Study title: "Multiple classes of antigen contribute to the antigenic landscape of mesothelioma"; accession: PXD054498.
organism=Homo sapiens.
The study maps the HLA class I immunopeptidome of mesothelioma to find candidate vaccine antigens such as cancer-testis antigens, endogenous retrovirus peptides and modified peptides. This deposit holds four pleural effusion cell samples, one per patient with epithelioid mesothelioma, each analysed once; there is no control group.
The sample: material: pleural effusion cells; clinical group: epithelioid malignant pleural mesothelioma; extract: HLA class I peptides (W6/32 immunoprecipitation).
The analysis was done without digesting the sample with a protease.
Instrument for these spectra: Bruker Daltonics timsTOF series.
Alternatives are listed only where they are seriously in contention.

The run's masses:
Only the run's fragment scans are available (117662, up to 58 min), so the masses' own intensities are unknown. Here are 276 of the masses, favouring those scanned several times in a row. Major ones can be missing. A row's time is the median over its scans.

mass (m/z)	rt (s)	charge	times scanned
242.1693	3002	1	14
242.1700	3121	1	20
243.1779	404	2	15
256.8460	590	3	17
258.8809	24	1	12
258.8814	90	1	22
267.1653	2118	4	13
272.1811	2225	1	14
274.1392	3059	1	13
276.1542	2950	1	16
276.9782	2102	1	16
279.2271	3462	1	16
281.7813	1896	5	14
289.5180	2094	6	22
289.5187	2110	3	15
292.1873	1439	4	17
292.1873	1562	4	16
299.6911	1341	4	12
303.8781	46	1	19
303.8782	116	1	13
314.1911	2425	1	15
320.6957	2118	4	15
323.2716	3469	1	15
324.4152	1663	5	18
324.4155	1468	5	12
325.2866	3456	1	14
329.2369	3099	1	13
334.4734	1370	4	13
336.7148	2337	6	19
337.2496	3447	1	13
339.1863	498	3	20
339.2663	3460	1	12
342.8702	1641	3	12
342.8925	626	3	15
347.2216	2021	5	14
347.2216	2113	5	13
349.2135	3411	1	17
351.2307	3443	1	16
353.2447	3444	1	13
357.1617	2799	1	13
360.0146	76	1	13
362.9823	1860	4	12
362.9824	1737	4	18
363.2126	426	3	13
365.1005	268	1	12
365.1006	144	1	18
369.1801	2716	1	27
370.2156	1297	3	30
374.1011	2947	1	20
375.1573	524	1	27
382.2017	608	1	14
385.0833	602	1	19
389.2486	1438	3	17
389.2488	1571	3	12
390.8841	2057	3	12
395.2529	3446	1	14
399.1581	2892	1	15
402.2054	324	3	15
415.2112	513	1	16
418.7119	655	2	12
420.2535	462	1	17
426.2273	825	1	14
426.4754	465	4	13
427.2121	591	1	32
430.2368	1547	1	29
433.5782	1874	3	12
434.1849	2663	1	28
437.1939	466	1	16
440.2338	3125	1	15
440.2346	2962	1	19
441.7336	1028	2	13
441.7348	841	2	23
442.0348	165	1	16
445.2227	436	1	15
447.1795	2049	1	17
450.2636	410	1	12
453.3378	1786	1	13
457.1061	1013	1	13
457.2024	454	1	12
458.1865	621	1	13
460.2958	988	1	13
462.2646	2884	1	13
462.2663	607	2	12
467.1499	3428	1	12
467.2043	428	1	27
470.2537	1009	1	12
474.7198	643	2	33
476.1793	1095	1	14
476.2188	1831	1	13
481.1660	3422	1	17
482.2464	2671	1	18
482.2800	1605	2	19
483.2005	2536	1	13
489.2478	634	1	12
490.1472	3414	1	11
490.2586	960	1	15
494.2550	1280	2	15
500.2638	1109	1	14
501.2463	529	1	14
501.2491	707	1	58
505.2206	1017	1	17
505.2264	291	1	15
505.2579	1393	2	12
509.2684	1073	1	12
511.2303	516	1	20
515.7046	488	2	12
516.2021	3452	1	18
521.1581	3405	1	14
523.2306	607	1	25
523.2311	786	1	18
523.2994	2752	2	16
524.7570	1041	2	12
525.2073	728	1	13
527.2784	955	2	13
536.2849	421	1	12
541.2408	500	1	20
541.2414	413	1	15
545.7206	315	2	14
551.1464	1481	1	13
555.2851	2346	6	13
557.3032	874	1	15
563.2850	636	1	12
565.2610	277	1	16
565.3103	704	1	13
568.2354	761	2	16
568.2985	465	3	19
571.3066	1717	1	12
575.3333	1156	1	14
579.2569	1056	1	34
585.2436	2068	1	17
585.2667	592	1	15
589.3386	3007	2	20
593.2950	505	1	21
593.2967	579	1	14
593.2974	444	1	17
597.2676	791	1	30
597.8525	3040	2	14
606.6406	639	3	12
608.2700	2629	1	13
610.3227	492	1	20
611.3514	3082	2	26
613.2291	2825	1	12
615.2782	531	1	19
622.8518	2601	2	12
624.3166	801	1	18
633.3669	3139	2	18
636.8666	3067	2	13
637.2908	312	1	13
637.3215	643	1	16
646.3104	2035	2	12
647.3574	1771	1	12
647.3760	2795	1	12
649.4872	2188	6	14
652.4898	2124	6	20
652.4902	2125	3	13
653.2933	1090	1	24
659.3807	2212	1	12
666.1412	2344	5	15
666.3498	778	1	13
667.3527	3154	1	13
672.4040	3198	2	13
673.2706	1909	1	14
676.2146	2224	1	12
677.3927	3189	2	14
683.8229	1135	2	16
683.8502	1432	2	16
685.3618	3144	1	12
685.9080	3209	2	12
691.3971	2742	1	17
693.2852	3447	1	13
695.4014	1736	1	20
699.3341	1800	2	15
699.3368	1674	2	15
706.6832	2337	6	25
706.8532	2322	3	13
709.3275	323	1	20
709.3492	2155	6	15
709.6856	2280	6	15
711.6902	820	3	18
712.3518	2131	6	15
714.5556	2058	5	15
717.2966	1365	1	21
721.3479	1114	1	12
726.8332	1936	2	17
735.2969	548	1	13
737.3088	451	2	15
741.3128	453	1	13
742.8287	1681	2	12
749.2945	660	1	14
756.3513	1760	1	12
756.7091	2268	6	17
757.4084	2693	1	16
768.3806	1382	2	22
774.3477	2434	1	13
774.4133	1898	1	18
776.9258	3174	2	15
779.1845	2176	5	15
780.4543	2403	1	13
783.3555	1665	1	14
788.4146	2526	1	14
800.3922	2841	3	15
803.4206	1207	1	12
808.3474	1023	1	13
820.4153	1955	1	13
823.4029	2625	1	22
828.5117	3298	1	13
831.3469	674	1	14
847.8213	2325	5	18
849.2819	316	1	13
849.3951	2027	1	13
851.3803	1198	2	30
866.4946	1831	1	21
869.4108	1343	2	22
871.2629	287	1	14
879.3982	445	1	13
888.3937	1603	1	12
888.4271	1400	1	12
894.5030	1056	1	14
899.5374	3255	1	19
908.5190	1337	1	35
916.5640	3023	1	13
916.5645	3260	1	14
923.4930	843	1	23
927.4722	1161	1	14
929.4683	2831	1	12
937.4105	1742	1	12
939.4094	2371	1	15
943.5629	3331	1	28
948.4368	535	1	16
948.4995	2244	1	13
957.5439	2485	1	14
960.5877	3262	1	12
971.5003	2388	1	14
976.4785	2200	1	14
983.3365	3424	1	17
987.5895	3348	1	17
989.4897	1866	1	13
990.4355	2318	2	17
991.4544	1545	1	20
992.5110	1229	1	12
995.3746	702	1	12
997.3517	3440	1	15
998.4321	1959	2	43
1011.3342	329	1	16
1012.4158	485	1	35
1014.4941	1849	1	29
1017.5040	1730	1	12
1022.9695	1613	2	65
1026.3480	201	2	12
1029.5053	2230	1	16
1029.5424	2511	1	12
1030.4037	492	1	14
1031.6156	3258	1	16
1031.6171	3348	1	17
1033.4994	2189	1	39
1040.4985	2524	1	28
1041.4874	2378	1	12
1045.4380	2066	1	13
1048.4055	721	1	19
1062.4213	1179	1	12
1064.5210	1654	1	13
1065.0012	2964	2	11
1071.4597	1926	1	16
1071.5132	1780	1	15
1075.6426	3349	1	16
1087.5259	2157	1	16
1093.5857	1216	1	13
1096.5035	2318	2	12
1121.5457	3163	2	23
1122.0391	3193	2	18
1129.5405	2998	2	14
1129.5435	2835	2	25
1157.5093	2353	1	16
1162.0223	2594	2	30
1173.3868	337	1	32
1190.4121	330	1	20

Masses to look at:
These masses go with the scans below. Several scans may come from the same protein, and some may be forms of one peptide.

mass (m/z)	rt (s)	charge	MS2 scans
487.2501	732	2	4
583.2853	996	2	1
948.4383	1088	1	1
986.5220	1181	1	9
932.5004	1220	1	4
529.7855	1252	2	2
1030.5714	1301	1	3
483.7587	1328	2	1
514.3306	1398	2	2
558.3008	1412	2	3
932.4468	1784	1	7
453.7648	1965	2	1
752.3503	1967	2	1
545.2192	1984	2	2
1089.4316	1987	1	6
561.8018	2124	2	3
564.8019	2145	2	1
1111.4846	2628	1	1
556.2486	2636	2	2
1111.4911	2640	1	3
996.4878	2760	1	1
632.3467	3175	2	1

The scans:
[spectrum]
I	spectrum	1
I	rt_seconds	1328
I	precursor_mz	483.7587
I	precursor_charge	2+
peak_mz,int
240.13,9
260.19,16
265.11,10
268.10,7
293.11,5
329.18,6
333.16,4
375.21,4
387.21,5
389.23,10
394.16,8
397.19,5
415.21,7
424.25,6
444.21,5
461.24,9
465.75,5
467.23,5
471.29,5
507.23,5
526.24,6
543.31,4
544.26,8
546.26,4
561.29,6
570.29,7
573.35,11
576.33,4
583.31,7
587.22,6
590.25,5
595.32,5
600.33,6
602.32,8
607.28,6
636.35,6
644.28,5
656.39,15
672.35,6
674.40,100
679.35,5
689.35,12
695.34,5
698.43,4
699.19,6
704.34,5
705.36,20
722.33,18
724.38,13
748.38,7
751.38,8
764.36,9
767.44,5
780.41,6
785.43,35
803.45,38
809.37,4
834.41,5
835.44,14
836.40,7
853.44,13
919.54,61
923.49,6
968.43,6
Sequence: YETIAEKL (near certain, 99%)
From: Sorting nexin-9 (SNX9, Q9Y5X1)
Assigned peaks:
* 260.19 = y2
* 389.23 = y3
* 573.35 = y5
* 674.40 = y6
* 803.45 = y7
* 293.11 = b2
* 394.16 = b3
* 507.23 = b4
* 656.39 = y6-H2O
* 785.43 = y7-H2O
* 265.11 = a2
* 329.18 = internal AEK
* 415.21 = internal ETIA

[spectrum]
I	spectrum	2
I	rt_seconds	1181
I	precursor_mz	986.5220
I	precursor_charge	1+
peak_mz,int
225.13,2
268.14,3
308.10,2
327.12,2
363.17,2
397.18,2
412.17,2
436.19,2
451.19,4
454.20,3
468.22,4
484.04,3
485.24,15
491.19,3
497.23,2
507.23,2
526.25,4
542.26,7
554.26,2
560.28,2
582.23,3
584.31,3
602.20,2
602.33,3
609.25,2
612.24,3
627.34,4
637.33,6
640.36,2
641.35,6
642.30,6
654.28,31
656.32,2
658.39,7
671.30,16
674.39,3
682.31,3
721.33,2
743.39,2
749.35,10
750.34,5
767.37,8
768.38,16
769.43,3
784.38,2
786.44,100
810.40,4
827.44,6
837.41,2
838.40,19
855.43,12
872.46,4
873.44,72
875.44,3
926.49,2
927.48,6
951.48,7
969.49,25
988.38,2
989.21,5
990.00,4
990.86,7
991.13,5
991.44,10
Sequence: AEQRGELAL (toss-up, 50%); AEQRGELAI (toss-up, 50%)
I/L variants: identical fragment masses.
From: Keratin, type II cytoskeletal 8 (KRT8, P05787) (or a close relative)
Assigned peaks for the first candidate:
* 658.39 = y6
* 786.44 = y7
* 485.24 = b4
* 542.26 = b5
* 671.30 = b6
* 784.38 = b7
* 855.43 = b8
* 641.35 = y6-NH3
* 468.22 = b4-NH3
* 654.28 = b6-NH3
* 767.37 = b7-NH3
* 837.41 = b8-H2O
* 838.40 = b8-NH3
* 827.44 = a8
* 969.49 = precursor-NH3

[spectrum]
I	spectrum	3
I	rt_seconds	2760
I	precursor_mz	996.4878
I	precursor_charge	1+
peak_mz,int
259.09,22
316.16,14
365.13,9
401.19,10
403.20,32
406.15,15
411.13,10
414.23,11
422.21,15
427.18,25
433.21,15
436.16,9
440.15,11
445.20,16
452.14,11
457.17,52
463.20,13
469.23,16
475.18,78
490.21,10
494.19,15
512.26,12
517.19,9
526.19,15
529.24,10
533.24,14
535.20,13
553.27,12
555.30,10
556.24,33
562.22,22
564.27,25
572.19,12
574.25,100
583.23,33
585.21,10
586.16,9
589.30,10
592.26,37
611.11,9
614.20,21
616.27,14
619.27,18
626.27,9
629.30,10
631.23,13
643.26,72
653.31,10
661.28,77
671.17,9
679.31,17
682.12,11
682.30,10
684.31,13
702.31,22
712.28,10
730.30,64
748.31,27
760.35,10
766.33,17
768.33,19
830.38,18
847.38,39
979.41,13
Sequence: EEFSVSSVL (near certain, 99%)
From: Serine/threonine-protein kinase MRCK alpha (CDC42BPA, Q5VT25)
Assigned peaks:
* 259.09 = b2
* 406.15 = b3
* 592.26 = b5
* 679.31 = b6
* 766.33 = b7
* 475.18 = b4-H2O
* 574.25 = b5-H2O
* 661.28 = b6-H2O
* 748.31 = b7-H2O
* 847.38 = b8-H2O
* 564.27 = a5

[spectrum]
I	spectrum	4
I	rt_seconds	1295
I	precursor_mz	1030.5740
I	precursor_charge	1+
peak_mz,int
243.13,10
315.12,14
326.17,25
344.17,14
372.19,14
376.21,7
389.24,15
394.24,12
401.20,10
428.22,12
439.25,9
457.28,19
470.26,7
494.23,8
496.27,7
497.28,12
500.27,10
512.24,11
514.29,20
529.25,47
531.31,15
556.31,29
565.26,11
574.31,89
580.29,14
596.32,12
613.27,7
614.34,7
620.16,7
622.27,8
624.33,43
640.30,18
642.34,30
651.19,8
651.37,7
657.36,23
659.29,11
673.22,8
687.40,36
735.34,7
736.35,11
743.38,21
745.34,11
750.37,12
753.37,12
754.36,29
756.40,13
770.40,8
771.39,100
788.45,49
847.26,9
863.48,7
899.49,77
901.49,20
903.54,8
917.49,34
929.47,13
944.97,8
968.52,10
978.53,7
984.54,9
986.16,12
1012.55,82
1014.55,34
Sequence: LETLGQEKL (near certain, 99%)
From: Keratin, type II cytoskeletal 8 (KRT8, P05787) (or a close relative)
Assigned peaks:
* 389.24 = y3
* 574.31 = y5
* 687.40 = y6
* 788.45 = y7
* 917.49 = y8
* 243.13 = b2
* 344.17 = b3
* 457.28 = b4
* 514.29 = b5
* 642.34 = b6
* 771.39 = b7
* 899.49 = b8
* 500.27 = y4-NH3
* 556.31 = y5-H2O
* 439.25 = b4-H2O
* 496.27 = b5-H2O
* 624.33 = b6-H2O
* 753.37 = b7-H2O
* 754.36 = b7-NH3
* 614.34 = a6
* 743.38 = a7
* 1012.55 = precursor-H2O
* 401.20 = internal ETLG
* 428.22 = internal LGQE

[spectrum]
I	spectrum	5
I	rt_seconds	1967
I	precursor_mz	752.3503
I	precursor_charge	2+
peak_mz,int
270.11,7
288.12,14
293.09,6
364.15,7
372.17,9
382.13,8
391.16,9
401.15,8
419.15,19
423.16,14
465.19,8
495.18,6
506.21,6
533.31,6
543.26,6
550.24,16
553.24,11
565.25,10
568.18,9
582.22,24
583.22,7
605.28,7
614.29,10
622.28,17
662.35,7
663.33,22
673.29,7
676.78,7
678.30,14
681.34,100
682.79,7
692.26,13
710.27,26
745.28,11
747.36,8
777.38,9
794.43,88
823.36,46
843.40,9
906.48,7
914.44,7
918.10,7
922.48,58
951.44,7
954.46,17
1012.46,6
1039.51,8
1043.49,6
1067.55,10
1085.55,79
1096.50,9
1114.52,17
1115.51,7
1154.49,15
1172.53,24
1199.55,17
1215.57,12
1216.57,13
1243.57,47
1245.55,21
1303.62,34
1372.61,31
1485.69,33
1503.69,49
Sequence: AESMYQIKYEEL (near certain, 99%)
From: Keratin, type II cytoskeletal 8 (KRT8, P05787) (or a close relative)
Assigned peaks:
* 553.24 = y4
* 681.34 = y5
* 794.43 = y6
* 922.48 = y7
* 1085.55 = y8
* 1216.57 = y9
* 1303.62 = y10
* 288.12 = b3
* 419.15 = b4
* 582.22 = b5
* 710.27 = b6
* 823.36 = b7
* 951.44 = b8
* 1114.52 = b9
* 1243.57 = b10
* 622.28 = b10^2
* 1372.61 = b11
* 372.17 = y3-H2O
* 663.33 = y5-H2O
* 777.38 = y6-NH3
* 1067.55 = y8-H2O
* 1199.55 = y9-NH3
* 270.11 = b3-H2O
* 401.15 = b4-H2O
* 692.26 = b6-H2O
* 1096.50 = b9-H2O
* 678.30 = b11-NH3^2
* 391.16 = a4
* 1215.57 = a10
* 1503.69 = precursor
* 533.31 = internal YQIK
* 550.24 = internal KYEE
* 583.22 = b5 M+1
* 1115.51 = b9 M+1

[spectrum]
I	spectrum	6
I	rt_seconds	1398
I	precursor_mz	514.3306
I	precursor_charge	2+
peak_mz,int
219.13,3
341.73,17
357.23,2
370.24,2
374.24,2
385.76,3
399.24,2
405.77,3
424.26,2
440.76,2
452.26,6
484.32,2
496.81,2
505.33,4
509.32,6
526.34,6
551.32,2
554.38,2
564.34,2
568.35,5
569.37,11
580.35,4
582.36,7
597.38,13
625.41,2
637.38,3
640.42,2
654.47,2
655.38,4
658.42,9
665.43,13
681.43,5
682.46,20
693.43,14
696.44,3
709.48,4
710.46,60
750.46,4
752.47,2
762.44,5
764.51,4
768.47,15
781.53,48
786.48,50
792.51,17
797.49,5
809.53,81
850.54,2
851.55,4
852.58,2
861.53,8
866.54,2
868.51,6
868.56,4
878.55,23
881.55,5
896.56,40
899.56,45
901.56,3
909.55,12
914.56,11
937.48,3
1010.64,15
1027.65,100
Sequence: KLQRAIVSI (near certain, 99%)
From: Protein mono-ADP-ribosyltransferase PARP9 (PARP9, Q8IXQ6)
Assigned peaks:
* 219.13 = y2
* 658.42 = y6
* 786.48 = y7
* 899.56 = y8
* 370.24 = b3
* 526.34 = b4
* 597.38 = b5
* 710.46 = b6
* 809.53 = b7
* 896.56 = b8
* 768.47 = y7-H2O
* 881.55 = y8-H2O
* 509.32 = b4-NH3
* 580.35 = b5-NH3
* 693.43 = b6-NH3
* 792.51 = b7-NH3
* 878.55 = b8-H2O
* 682.46 = a6
* 781.53 = a7
* 868.56 = a8
* 505.33 = precursor-H2O^2
* 1027.65 = precursor

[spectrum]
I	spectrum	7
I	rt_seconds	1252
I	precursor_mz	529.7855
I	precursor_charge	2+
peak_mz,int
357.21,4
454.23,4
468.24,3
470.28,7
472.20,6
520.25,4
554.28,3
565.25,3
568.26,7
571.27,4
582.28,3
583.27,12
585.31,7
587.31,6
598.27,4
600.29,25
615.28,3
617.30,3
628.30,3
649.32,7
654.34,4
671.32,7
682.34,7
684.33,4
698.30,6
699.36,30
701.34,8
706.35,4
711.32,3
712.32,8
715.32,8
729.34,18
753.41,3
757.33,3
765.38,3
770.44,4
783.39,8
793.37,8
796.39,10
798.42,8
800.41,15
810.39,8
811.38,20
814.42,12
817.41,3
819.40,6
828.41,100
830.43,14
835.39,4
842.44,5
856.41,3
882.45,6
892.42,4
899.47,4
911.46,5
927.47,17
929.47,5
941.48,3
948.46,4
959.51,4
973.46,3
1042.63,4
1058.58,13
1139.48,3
Sequence: VEKIDNEVL (near certain, 99%)
From: Protein mono-ADP-ribosyltransferase PARP9 (PARP9, Q8IXQ6)
Assigned peaks:
* 830.43 = y7
* 959.51 = y8
* 357.21 = b3
* 470.28 = b4
* 585.31 = b5
* 699.36 = b6
* 828.41 = b7
* 927.47 = b8
* 571.27 = y5-H2O
* 684.33 = y6-H2O
* 941.48 = y8-H2O
* 682.34 = b6-NH3
* 810.39 = b7-H2O
* 811.38 = b7-NH3
* 800.41 = a7
* 899.47 = a8
* 472.20 = internal IDNE

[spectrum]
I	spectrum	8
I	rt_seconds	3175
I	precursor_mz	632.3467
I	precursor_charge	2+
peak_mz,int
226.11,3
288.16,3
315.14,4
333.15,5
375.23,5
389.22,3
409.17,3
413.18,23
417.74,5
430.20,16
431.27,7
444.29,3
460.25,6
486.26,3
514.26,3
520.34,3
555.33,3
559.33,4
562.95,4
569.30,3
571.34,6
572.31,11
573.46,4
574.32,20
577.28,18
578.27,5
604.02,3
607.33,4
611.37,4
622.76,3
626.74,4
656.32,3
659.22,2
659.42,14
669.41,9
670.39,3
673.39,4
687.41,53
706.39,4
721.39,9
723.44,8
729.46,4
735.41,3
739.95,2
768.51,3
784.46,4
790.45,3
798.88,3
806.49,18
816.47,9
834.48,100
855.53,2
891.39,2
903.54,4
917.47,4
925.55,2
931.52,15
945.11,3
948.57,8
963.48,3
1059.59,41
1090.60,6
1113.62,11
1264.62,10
Sequence: KVFAQIFPQW (near certain, 99%)
From: Protein mono-ADP-ribosyltransferase PARP9 (PARP9, Q8IXQ6)
Assigned peaks:
* 333.15 = y2
* 430.20 = y3
* 577.28 = y4
* 375.23 = b3
* 574.32 = b5
* 687.41 = b6
* 834.48 = b7
* 417.74 = b7^2
* 931.52 = b8
* 1059.59 = b9
* 315.14 = y2-H2O
* 413.18 = y3-NH3
* 669.41 = b6-H2O
* 670.39 = b6-NH3
* 816.47 = b7-H2O
* 659.42 = a6
* 806.49 = a7
* 903.54 = a8
* 226.11 = internal PQ
* 389.22 = internal QIF
* 460.25 = internal FAQI

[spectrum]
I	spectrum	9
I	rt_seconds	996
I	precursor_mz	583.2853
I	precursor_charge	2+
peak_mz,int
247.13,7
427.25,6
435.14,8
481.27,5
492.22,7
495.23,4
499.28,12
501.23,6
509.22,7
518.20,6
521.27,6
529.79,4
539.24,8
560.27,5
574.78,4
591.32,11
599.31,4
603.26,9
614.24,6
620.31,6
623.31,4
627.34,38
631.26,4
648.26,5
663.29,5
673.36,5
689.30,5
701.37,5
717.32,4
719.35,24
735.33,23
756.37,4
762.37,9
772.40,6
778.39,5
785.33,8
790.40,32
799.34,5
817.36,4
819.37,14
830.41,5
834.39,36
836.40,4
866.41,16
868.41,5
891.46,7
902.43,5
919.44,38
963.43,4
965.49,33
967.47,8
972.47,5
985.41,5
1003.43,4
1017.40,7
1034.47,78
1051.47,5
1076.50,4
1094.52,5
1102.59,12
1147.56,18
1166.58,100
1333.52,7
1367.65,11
Sequence: AEVKAQYEDI (near certain, 99%)
From: Keratin, type II cytoskeletal 8 (KRT8, P05787) (or a close relative)
Assigned peaks:
* 247.13 = y2
* 866.41 = y7
* 965.49 = y8
* 1094.52 = y9
* 499.28 = b5
* 627.34 = b6
* 790.40 = b7
* 919.44 = b8
* 1034.47 = b9
* 481.27 = b5-H2O
* 772.40 = b7-H2O
* 509.22 = b9-NH3^2
* 891.46 = a8

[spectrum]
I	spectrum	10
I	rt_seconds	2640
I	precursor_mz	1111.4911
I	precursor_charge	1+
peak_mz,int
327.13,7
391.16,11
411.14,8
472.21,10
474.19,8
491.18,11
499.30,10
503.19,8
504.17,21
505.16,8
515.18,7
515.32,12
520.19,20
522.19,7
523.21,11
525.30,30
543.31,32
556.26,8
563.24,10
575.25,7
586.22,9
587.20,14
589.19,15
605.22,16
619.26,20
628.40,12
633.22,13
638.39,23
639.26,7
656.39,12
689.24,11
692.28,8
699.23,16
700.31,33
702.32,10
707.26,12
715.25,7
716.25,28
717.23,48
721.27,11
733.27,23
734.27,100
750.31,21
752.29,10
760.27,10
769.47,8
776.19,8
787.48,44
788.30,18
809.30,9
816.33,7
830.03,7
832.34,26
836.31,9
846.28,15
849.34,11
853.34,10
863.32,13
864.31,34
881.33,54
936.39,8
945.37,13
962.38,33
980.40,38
Sequence: TEMENEFVL (near certain, 99%)
From: Keratin, type II cytoskeletal 8 (KRT8, P05787) (or a close relative)
Assigned peaks:
* 491.18 = b4
* 605.22 = b5
* 734.27 = b6
* 881.33 = b7
* 980.40 = b8
* 716.25 = b6-H2O
* 717.23 = b6-NH3
* 863.32 = b7-H2O
* 864.31 = b7-NH3
* 853.34 = a7
* 391.16 = internal NEF
* 504.17 = internal EMEN
* 505.16 = internal EMEN M+1

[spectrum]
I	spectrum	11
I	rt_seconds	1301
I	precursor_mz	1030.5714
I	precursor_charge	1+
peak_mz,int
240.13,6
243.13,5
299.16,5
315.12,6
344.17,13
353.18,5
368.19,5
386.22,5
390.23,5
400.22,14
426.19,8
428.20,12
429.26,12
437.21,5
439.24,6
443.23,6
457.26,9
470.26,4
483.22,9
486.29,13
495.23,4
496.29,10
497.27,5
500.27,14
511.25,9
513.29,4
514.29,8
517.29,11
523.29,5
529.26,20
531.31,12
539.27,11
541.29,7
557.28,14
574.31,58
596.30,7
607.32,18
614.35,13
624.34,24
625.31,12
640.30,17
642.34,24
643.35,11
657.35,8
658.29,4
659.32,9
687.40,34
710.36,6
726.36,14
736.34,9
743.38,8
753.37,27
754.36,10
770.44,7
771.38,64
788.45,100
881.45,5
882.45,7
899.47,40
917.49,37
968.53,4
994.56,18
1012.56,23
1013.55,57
Same precursor as scan 4 and at about the same time. Shared peaks include that scan's b5, b6, b7, b8, y5, y6, y7 and y8.
Sequence: LETLGQEKL (near certain, 99%)
From: Keratin, type II cytoskeletal 8 (KRT8, P05787) (or a close relative)
Assigned peaks:
* 517.29 = y4
* 574.31 = y5
* 687.40 = y6
* 788.45 = y7
* 917.49 = y8
* 243.13 = b2
* 344.17 = b3
* 457.26 = b4
* 514.29 = b5
* 642.34 = b6
* 771.38 = b7
* 899.47 = b8
* 500.27 = y4-NH3
* 557.28 = y5-NH3
* 770.44 = y7-H2O
* 624.34 = b6-H2O
* 625.31 = b6-NH3
* 753.37 = b7-H2O
* 754.36 = b7-NH3
* 882.45 = b8-NH3
* 486.29 = a5
* 614.35 = a6
* 743.38 = a7
* 1012.56 = precursor-H2O
* 1013.55 = precursor-NH3
* 315.12 = internal GQE
* 400.22 = internal TLGQ
* 428.20 = internal LGQE
* 443.23 = internal GQEK
* 643.35 = b6 M+1

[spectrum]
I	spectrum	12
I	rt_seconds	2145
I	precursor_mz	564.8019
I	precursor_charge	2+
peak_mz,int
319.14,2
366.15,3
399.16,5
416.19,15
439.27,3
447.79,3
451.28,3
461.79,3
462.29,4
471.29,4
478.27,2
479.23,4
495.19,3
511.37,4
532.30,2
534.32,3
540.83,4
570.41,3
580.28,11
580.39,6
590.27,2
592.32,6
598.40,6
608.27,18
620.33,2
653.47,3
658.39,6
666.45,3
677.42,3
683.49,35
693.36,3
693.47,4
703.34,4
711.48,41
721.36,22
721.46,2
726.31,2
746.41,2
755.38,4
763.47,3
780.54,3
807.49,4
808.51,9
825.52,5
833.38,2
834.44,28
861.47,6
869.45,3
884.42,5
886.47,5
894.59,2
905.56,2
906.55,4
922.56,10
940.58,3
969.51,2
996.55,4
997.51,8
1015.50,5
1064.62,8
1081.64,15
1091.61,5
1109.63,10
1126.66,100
Sequence: IENNHILYL (near certain, 99%)
From: Protein mono-ADP-ribosyltransferase PARP9 (PARP9, Q8IXQ6)
Assigned peaks:
* 658.39 = y5
* 886.47 = y7
* 1015.50 = y8
* 608.27 = b5
* 721.36 = b6
* 834.44 = b7
* 997.51 = b8
* 869.45 = y7-NH3
* 590.27 = b5-H2O
* 703.34 = b6-H2O
* 580.28 = a5
* 693.36 = a6
* 969.51 = a8
* 366.15 = internal NNH
* 478.27 = internal NHIL
* 479.23 = internal NNHI
* 495.19 = internal ENNH
Probable co-eluting peptide: RLLKSLPNW/2 at m/z 563.84, with y2 319.14, y3 416.19, b4 511.37, b5 598.40, b6 711.48

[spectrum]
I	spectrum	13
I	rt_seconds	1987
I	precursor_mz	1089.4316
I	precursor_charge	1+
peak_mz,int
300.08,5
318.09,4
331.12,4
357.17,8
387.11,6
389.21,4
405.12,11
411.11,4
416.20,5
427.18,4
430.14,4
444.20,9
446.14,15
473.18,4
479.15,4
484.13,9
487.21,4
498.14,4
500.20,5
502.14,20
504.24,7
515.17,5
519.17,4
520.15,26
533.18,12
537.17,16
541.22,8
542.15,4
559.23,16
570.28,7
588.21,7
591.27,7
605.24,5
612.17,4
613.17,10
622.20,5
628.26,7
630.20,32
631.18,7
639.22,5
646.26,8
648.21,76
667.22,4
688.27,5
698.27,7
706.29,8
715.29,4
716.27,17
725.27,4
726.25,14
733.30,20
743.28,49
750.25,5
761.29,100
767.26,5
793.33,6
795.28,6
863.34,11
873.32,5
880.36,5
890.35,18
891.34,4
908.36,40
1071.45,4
Sequence: DSDSDQLFY (near certain, 99%)
From: Procollagen-lysine,2-oxoglutarate 5-dioxygenase 1 (PLOD1, Q02809)
Assigned peaks:
* 570.28 = y4
* 318.09 = b3
* 405.12 = b4
* 520.15 = b5
* 648.21 = b6
* 761.29 = b7
* 908.36 = b8
* 387.11 = b4-H2O
* 502.14 = b5-H2O
* 630.20 = b6-H2O
* 631.18 = b6-NH3
* 743.28 = b7-H2O
* 890.35 = b8-H2O
* 891.34 = b8-NH3
* 733.30 = a7
* 880.36 = a8
* 331.12 = internal SDQ
* 357.17 = internal DQL
* 389.21 = internal QLF
* 444.20 = internal SDQL
* 446.14 = internal DSDQ
* 504.24 = internal DQLF

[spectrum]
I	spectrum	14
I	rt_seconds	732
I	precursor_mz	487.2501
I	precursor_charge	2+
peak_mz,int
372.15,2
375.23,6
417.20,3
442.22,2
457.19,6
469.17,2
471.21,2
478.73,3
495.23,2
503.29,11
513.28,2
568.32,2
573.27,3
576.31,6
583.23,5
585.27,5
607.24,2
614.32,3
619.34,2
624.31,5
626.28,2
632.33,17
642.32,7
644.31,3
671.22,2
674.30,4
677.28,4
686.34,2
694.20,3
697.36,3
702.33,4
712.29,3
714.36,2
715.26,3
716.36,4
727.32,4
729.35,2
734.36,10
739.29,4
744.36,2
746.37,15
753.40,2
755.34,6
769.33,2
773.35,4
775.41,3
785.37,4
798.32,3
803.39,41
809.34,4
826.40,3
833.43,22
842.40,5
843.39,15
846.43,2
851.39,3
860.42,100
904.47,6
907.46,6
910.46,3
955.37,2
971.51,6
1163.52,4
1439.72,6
Sequence: LNNEGSLNL (very likely, 85%)
From: Serine/threonine-protein kinase MRCK alpha (CDC42BPA, Q5VT25)
Assigned peaks:
* 503.29 = y5
* 632.33 = y6
* 746.37 = y7
* 860.42 = y8
* 471.21 = b4
* 842.40 = b8
* 614.32 = y6-H2O
* 729.35 = y7-NH3
* 843.39 = y8-NH3

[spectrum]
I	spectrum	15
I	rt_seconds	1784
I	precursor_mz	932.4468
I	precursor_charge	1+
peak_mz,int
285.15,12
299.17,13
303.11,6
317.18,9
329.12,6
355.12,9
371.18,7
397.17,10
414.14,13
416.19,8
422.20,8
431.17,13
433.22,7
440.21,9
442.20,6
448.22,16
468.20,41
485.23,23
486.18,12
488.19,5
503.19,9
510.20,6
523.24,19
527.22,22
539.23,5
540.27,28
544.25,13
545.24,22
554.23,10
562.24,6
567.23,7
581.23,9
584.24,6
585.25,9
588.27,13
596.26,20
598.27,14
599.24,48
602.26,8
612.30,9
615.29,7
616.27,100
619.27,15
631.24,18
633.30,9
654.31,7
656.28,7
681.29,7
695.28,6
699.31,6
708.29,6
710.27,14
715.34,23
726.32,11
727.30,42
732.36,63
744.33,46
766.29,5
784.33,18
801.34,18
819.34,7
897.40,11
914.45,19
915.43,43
Sequence: AELGNMQGL (near certain, 99%)
From: Keratin, type II cytoskeletal 8 (KRT8, P05787) (or a close relative)
Assigned peaks:
* 317.18 = y3
* 448.22 = y4
* 619.27 = y6
* 732.36 = y7
* 371.18 = b4
* 485.23 = b5
* 616.27 = b6
* 744.33 = b7
* 801.34 = b8
* 299.17 = y3-H2O
* 545.24 = y5-NH3
* 602.26 = y6-NH3
* 715.34 = y7-NH3
* 468.20 = b5-NH3
* 598.27 = b6-H2O
* 599.24 = b6-NH3
* 726.32 = b7-H2O
* 727.30 = b7-NH3
* 784.33 = b8-NH3
* 588.27 = a6
* 914.45 = precursor-H2O
* 915.43 = precursor-NH3
* 285.15 = internal LGN
* 303.11 = internal GNM
* 416.19 = internal LGNM
* 431.17 = internal GNMQ

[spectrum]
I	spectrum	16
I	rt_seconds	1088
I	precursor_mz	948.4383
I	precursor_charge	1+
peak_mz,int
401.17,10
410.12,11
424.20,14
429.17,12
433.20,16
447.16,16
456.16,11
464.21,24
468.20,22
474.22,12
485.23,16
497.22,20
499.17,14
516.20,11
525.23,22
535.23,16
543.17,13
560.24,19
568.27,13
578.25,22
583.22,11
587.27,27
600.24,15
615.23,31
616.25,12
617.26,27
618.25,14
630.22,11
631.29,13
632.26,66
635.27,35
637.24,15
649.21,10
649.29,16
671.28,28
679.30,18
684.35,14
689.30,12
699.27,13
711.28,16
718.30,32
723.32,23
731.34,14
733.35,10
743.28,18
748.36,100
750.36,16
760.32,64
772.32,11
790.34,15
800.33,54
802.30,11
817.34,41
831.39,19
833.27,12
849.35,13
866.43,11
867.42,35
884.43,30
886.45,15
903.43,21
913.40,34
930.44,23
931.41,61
Relative to scan 15, the neutral mass is about 15.99 Da heavier. Shared peaks include scan 15's b5. Moved by the same mass: scan 15's b6 to 632.26, b7 to 760.32, b8 to 817.34, y4 to 464.21, y6 to 635.27.
Sequence: AELGNM[+15.9949]QGL (near certain, 99%)
From: Keratin, type II cytoskeletal 8 (KRT8, P05787) (or a close relative)
Assigned peaks:
* 464.21 = y4
* 578.25 = y5
* 635.27 = y6
* 748.36 = y7
* 485.23 = b5
* 632.26 = b6
* 760.32 = b7
* 817.34 = b8
* 618.25 = y6-NH3
* 684.35 = y7-CH4SO
* 731.34 = y7-NH3
* 468.20 = b5-NH3
* 568.27 = b6-CH4SO
* 615.23 = b6-NH3
* 743.28 = b7-NH3
* 884.43 = precursor-CH4SO
* 931.41 = precursor-NH3
* 447.16 = internal GNM[+15.9949]Q
* 616.25 = b6-NH3 M+1

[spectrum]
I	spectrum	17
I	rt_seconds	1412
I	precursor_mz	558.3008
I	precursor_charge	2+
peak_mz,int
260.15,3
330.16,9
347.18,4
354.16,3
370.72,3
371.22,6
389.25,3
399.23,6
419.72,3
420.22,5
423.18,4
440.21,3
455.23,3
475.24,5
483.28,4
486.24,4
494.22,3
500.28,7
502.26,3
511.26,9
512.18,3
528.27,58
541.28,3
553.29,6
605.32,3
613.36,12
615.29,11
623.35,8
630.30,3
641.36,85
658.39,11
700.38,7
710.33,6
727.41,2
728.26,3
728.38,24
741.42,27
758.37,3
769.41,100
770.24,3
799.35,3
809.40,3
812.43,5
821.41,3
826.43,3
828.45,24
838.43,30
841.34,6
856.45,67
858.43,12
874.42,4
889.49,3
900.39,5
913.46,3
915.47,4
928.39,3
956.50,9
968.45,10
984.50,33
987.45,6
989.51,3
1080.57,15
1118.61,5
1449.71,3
Sequence: EIRELQSQI (near certain, 99%)
From: Keratin, type II cytoskeletal 8 (KRT8, P05787) (or a close relative)
Assigned peaks:
* 260.15 = y2
* 347.18 = y3
* 475.24 = y4
* 399.23 = b3
* 528.27 = b4
* 641.36 = b5
* 769.41 = b6
* 856.45 = b7
* 984.50 = b8
* 330.16 = y3-NH3
* 623.35 = b5-H2O
* 838.43 = b7-H2O
* 419.72 = b7-H2O^2
* 420.22 = b7-NH3^2
* 500.28 = a4
* 613.36 = a5
* 741.42 = a6
* 828.45 = a7
* 956.50 = a8

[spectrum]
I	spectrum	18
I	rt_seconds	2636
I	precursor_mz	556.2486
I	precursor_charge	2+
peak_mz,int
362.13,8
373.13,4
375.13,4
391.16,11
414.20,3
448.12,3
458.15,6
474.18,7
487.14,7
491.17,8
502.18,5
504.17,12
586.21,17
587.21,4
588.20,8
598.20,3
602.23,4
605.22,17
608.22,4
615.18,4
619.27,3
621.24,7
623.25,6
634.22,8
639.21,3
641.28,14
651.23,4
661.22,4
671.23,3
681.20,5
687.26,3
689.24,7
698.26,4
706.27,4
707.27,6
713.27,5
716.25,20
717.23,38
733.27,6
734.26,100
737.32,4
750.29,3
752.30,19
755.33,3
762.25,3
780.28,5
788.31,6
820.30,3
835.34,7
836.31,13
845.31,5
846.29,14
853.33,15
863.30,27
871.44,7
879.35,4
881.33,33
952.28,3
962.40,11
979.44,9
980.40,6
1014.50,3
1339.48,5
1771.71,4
The same neutral mass as scan 10, at another charge and at about the same time. Shared peaks include scan 10's b4, b5, b6, b7 and b8.
Sequence: TEMENEFVL (near certain, 99%)
From: Keratin, type II cytoskeletal 8 (KRT8, P05787) (or a close relative)
Assigned peaks:
* 362.13 = b3
* 491.17 = b4
* 605.22 = b5
* 734.26 = b6
* 881.33 = b7
* 980.40 = b8
* 587.21 = b5-H2O
* 588.20 = b5-NH3
* 716.25 = b6-H2O
* 717.23 = b6-NH3
* 863.30 = b7-H2O
* 962.40 = b8-H2O
* 706.27 = a6
* 853.33 = a7
* 373.13 = internal ENE
* 375.13 = internal MEN
* 391.16 = internal NEF
* 504.17 = internal EMEN

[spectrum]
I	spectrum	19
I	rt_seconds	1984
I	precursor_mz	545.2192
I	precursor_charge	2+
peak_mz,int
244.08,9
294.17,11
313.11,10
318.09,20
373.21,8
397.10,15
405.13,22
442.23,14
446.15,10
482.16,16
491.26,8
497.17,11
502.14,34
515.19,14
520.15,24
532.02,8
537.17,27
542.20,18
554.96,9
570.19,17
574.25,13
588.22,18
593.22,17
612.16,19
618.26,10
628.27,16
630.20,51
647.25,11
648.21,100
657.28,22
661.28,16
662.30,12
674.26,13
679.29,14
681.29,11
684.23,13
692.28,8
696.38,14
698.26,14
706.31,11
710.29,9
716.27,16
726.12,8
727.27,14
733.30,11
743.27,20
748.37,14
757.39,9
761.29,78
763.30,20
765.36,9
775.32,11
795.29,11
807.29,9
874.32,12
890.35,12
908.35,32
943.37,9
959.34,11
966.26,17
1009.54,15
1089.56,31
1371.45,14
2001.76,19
The same neutral mass as scan 13, at another charge and at about the same time. Recurring here: scan 13's b3, b4, b5, b6, b7 and b8.
Sequence: DSDSDQLFY (near certain, 99%)
From: Procollagen-lysine,2-oxoglutarate 5-dioxygenase 1 (PLOD1, Q02809)
Assigned peaks:
* 442.23 = y3
* 318.09 = b3
* 405.13 = b4
* 520.15 = b5
* 648.21 = b6
* 761.29 = b7
* 908.35 = b8
* 502.14 = b5-H2O
* 630.20 = b6-H2O
* 743.27 = b7-H2O
* 890.35 = b8-H2O
* 733.30 = a7
* 446.15 = internal DSDQ

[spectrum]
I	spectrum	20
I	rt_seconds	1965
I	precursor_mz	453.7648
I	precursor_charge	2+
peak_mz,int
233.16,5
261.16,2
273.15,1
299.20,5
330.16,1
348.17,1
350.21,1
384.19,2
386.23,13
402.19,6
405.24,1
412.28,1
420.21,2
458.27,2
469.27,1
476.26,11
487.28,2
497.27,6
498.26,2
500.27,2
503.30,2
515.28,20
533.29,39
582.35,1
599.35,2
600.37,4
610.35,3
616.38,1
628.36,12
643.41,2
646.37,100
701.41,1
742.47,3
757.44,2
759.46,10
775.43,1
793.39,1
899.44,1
Sequence: FILGKSEL (near certain, 99%)
From: Protein mono-ADP-ribosyltransferase PARP9 (PARP9, Q8IXQ6)
Assigned peaks:
* 348.17 = y3
* 476.26 = y4
* 533.29 = y5
* 759.46 = y7
* 261.16 = b2
* 646.37 = b6
* 775.43 = b7
* 330.16 = y3-H2O
* 458.27 = y4-H2O
* 515.28 = y5-H2O
* 628.36 = b6-H2O
* 757.44 = b7-H2O
* 233.16 = a2
* 273.15 = internal GKS
* 299.20 = internal LGK
* 386.23 = internal LGKS
* 402.19 = internal GKSE

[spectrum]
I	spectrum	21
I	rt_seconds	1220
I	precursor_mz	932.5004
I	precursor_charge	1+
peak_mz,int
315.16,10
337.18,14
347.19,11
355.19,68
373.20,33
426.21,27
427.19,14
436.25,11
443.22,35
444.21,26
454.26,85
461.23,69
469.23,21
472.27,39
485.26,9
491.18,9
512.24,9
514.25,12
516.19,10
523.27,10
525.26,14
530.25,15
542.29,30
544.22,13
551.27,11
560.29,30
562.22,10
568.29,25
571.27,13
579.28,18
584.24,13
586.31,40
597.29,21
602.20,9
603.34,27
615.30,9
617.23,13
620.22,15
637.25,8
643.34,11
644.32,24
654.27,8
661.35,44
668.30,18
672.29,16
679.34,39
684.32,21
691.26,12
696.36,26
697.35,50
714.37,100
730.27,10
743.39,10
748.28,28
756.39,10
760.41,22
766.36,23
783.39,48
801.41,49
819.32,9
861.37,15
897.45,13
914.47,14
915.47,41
Sequence: TAVTVNQSL (near certain, 99%)
From: Keratin, type II cytoskeletal 8 (KRT8, P05787) (or a close relative)
Assigned peaks:
* 347.19 = y3
* 461.23 = y4
* 560.29 = y5
* 661.35 = y6
* 760.41 = y7
* 373.20 = b4
* 472.27 = b5
* 586.31 = b6
* 714.37 = b7
* 801.41 = b8
* 443.22 = y4-H2O
* 444.21 = y4-NH3
* 542.29 = y5-H2O
* 643.34 = y6-H2O
* 644.32 = y6-NH3
* 743.39 = y7-NH3
* 355.19 = b4-H2O
* 454.26 = b5-H2O
* 568.29 = b6-H2O
* 696.36 = b7-H2O
* 697.35 = b7-NH3
* 783.39 = b8-H2O
* 914.47 = precursor-H2O
* 915.47 = precursor-NH3
* 315.16 = internal TVN

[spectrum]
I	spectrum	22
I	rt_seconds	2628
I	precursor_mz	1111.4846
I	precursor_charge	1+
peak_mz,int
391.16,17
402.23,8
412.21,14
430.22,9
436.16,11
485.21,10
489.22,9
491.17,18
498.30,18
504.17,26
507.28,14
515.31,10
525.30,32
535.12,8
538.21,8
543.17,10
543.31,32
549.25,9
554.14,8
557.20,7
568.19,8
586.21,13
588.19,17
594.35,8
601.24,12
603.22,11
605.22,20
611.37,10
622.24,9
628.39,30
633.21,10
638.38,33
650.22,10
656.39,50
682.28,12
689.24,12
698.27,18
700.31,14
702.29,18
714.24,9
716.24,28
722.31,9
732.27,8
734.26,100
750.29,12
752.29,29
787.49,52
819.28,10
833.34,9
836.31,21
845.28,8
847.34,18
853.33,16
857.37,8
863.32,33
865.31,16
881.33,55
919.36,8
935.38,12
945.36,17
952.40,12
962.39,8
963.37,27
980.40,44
Same neutral mass as scan 18, in a different charge state and at about the same time. Shared peaks include scan 18's b4, b5, b6, b7 and b8.
Sequence: TEMENEFVL (near certain, 99%)
From: Keratin, type II cytoskeletal 8 (KRT8, P05787) (or a close relative)
Assigned peaks:
* 507.28 = y4
* 491.17 = b4
* 605.22 = b5
* 734.26 = b6
* 881.33 = b7
* 980.40 = b8
* 588.19 = b5-NH3
* 863.32 = b7-H2O
* 962.39 = b8-H2O
* 963.37 = b8-NH3
* 853.33 = a7
* 952.40 = a8
* 391.16 = internal NEF
* 504.17 = internal EMEN

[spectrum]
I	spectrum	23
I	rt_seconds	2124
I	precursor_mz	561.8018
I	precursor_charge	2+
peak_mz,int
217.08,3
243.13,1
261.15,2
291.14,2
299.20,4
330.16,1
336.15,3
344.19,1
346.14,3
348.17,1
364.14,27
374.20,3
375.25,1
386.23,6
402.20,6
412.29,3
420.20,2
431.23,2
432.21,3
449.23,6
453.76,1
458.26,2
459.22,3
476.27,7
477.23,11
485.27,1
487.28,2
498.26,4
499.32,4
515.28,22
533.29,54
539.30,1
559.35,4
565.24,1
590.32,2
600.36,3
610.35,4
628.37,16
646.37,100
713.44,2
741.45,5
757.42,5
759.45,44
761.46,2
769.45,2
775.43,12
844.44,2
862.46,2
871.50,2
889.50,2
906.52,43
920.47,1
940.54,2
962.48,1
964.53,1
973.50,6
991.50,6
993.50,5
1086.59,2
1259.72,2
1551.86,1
Compared with scan 20, the neutral mass is about 216.07 Da heavier. Shared peaks include scan 20's y3, y4, y5 and y7. Moved by the same mass: that scan's b2 to 477.23 (b4 here), b6 to 862.46 (b8 here), b7 to 991.50 (b9 here).
Sequence: SEFILGKSEL (near certain, 99%)
From: Protein mono-ADP-ribosyltransferase PARP9 (PARP9, Q8IXQ6)
Assigned peaks:
* 348.17 = y3
* 476.27 = y4
* 533.29 = y5
* 646.37 = y6
* 759.45 = y7
* 906.52 = y8
* 453.76 = y8^2
* 217.08 = b2
* 364.14 = b3
* 477.23 = b4
* 590.32 = b5
* 775.43 = b7
* 862.46 = b8
* 991.50 = b9
* 243.13 = y2-H2O
* 330.16 = y3-H2O
* 458.26 = y4-H2O
* 515.28 = y5-H2O
* 628.37 = y6-H2O
* 741.45 = y7-H2O
* 889.50 = y8-NH3
* 346.14 = b3-H2O
* 459.22 = b4-H2O
* 757.42 = b7-H2O
* 844.44 = b8-H2O
* 973.50 = b9-H2O
* 336.15 = a3
* 449.23 = a4
* 299.20 = internal LGK
* 386.23 = internal LGKS
* 402.20 = internal GKSE
* 412.29 = internal ILGK

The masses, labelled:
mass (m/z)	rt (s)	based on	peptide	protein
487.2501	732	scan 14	LNNEGSLNL	CDC42BPA
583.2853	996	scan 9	AEVKAQYEDI	KRT8 (or a close relative)
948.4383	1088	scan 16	AELGNM[+15.9949]QGL	KRT8 (or a close relative)
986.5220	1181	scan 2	AEQRGELAL (I or L uncertain)	KRT8 (or a close relative)
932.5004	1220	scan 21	TAVTVNQSL	KRT8 (or a close relative)
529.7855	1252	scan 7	VEKIDNEVL	PARP9
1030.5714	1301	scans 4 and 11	LETLGQEKL	KRT8 (or a close relative)
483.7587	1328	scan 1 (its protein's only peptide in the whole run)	YETIAEKL	SNX9 (rests on one peptide)
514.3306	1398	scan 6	KLQRAIVSI	PARP9
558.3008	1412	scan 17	EIRELQSQI	KRT8 (or a close relative)
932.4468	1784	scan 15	AELGNMQGL	KRT8 (or a close relative)
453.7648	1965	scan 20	FILGKSEL	PARP9
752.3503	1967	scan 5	AESMYQIKYEEL	KRT8 (or a close relative)
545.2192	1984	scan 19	DSDSDQLFY	PLOD1
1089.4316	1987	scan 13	DSDSDQLFY	PLOD1
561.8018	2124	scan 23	SEFILGKSEL	PARP9
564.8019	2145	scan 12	IENNHILYL	PARP9
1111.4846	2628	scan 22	TEMENEFVL	KRT8 (or a close relative)
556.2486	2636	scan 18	TEMENEFVL	KRT8 (or a close relative)
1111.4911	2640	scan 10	TEMENEFVL	KRT8 (or a close relative)
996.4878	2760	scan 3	EEFSVSSVL	CDC42BPA
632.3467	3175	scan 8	KVFAQIFPQW	PARP9

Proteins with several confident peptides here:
- Scans 2, 4, 5, 9, 10, 11, 15, 16, 17, 18, 21 and 22: 8 peptides of Keratin, type II cytoskeletal 8 (KRT8, P05787). These scans cover residues 64-72, 151-159, 163-171, 187-195, 231-239, 261-270, 278-289 and 338-346 of its 483 residues. 2 of the peptides could also come from a close relative.
- Scans 3 and 14: 2 peptides of Serine/threonine-protein kinase MRCK alpha (CDC42BPA, Q5VT25). These scans cover residues 1139-1147 and 1492-1500 of its 1732 residues.
- Scans 6, 7, 8, 12, 20 and 23: 6 peptides of Protein mono-ADP-ribosyltransferase PARP9 (PARP9, Q8IXQ6). These scans cover residues 28-37, 212-220, 292-301, 546-554 and 671-679 of its 854 residues.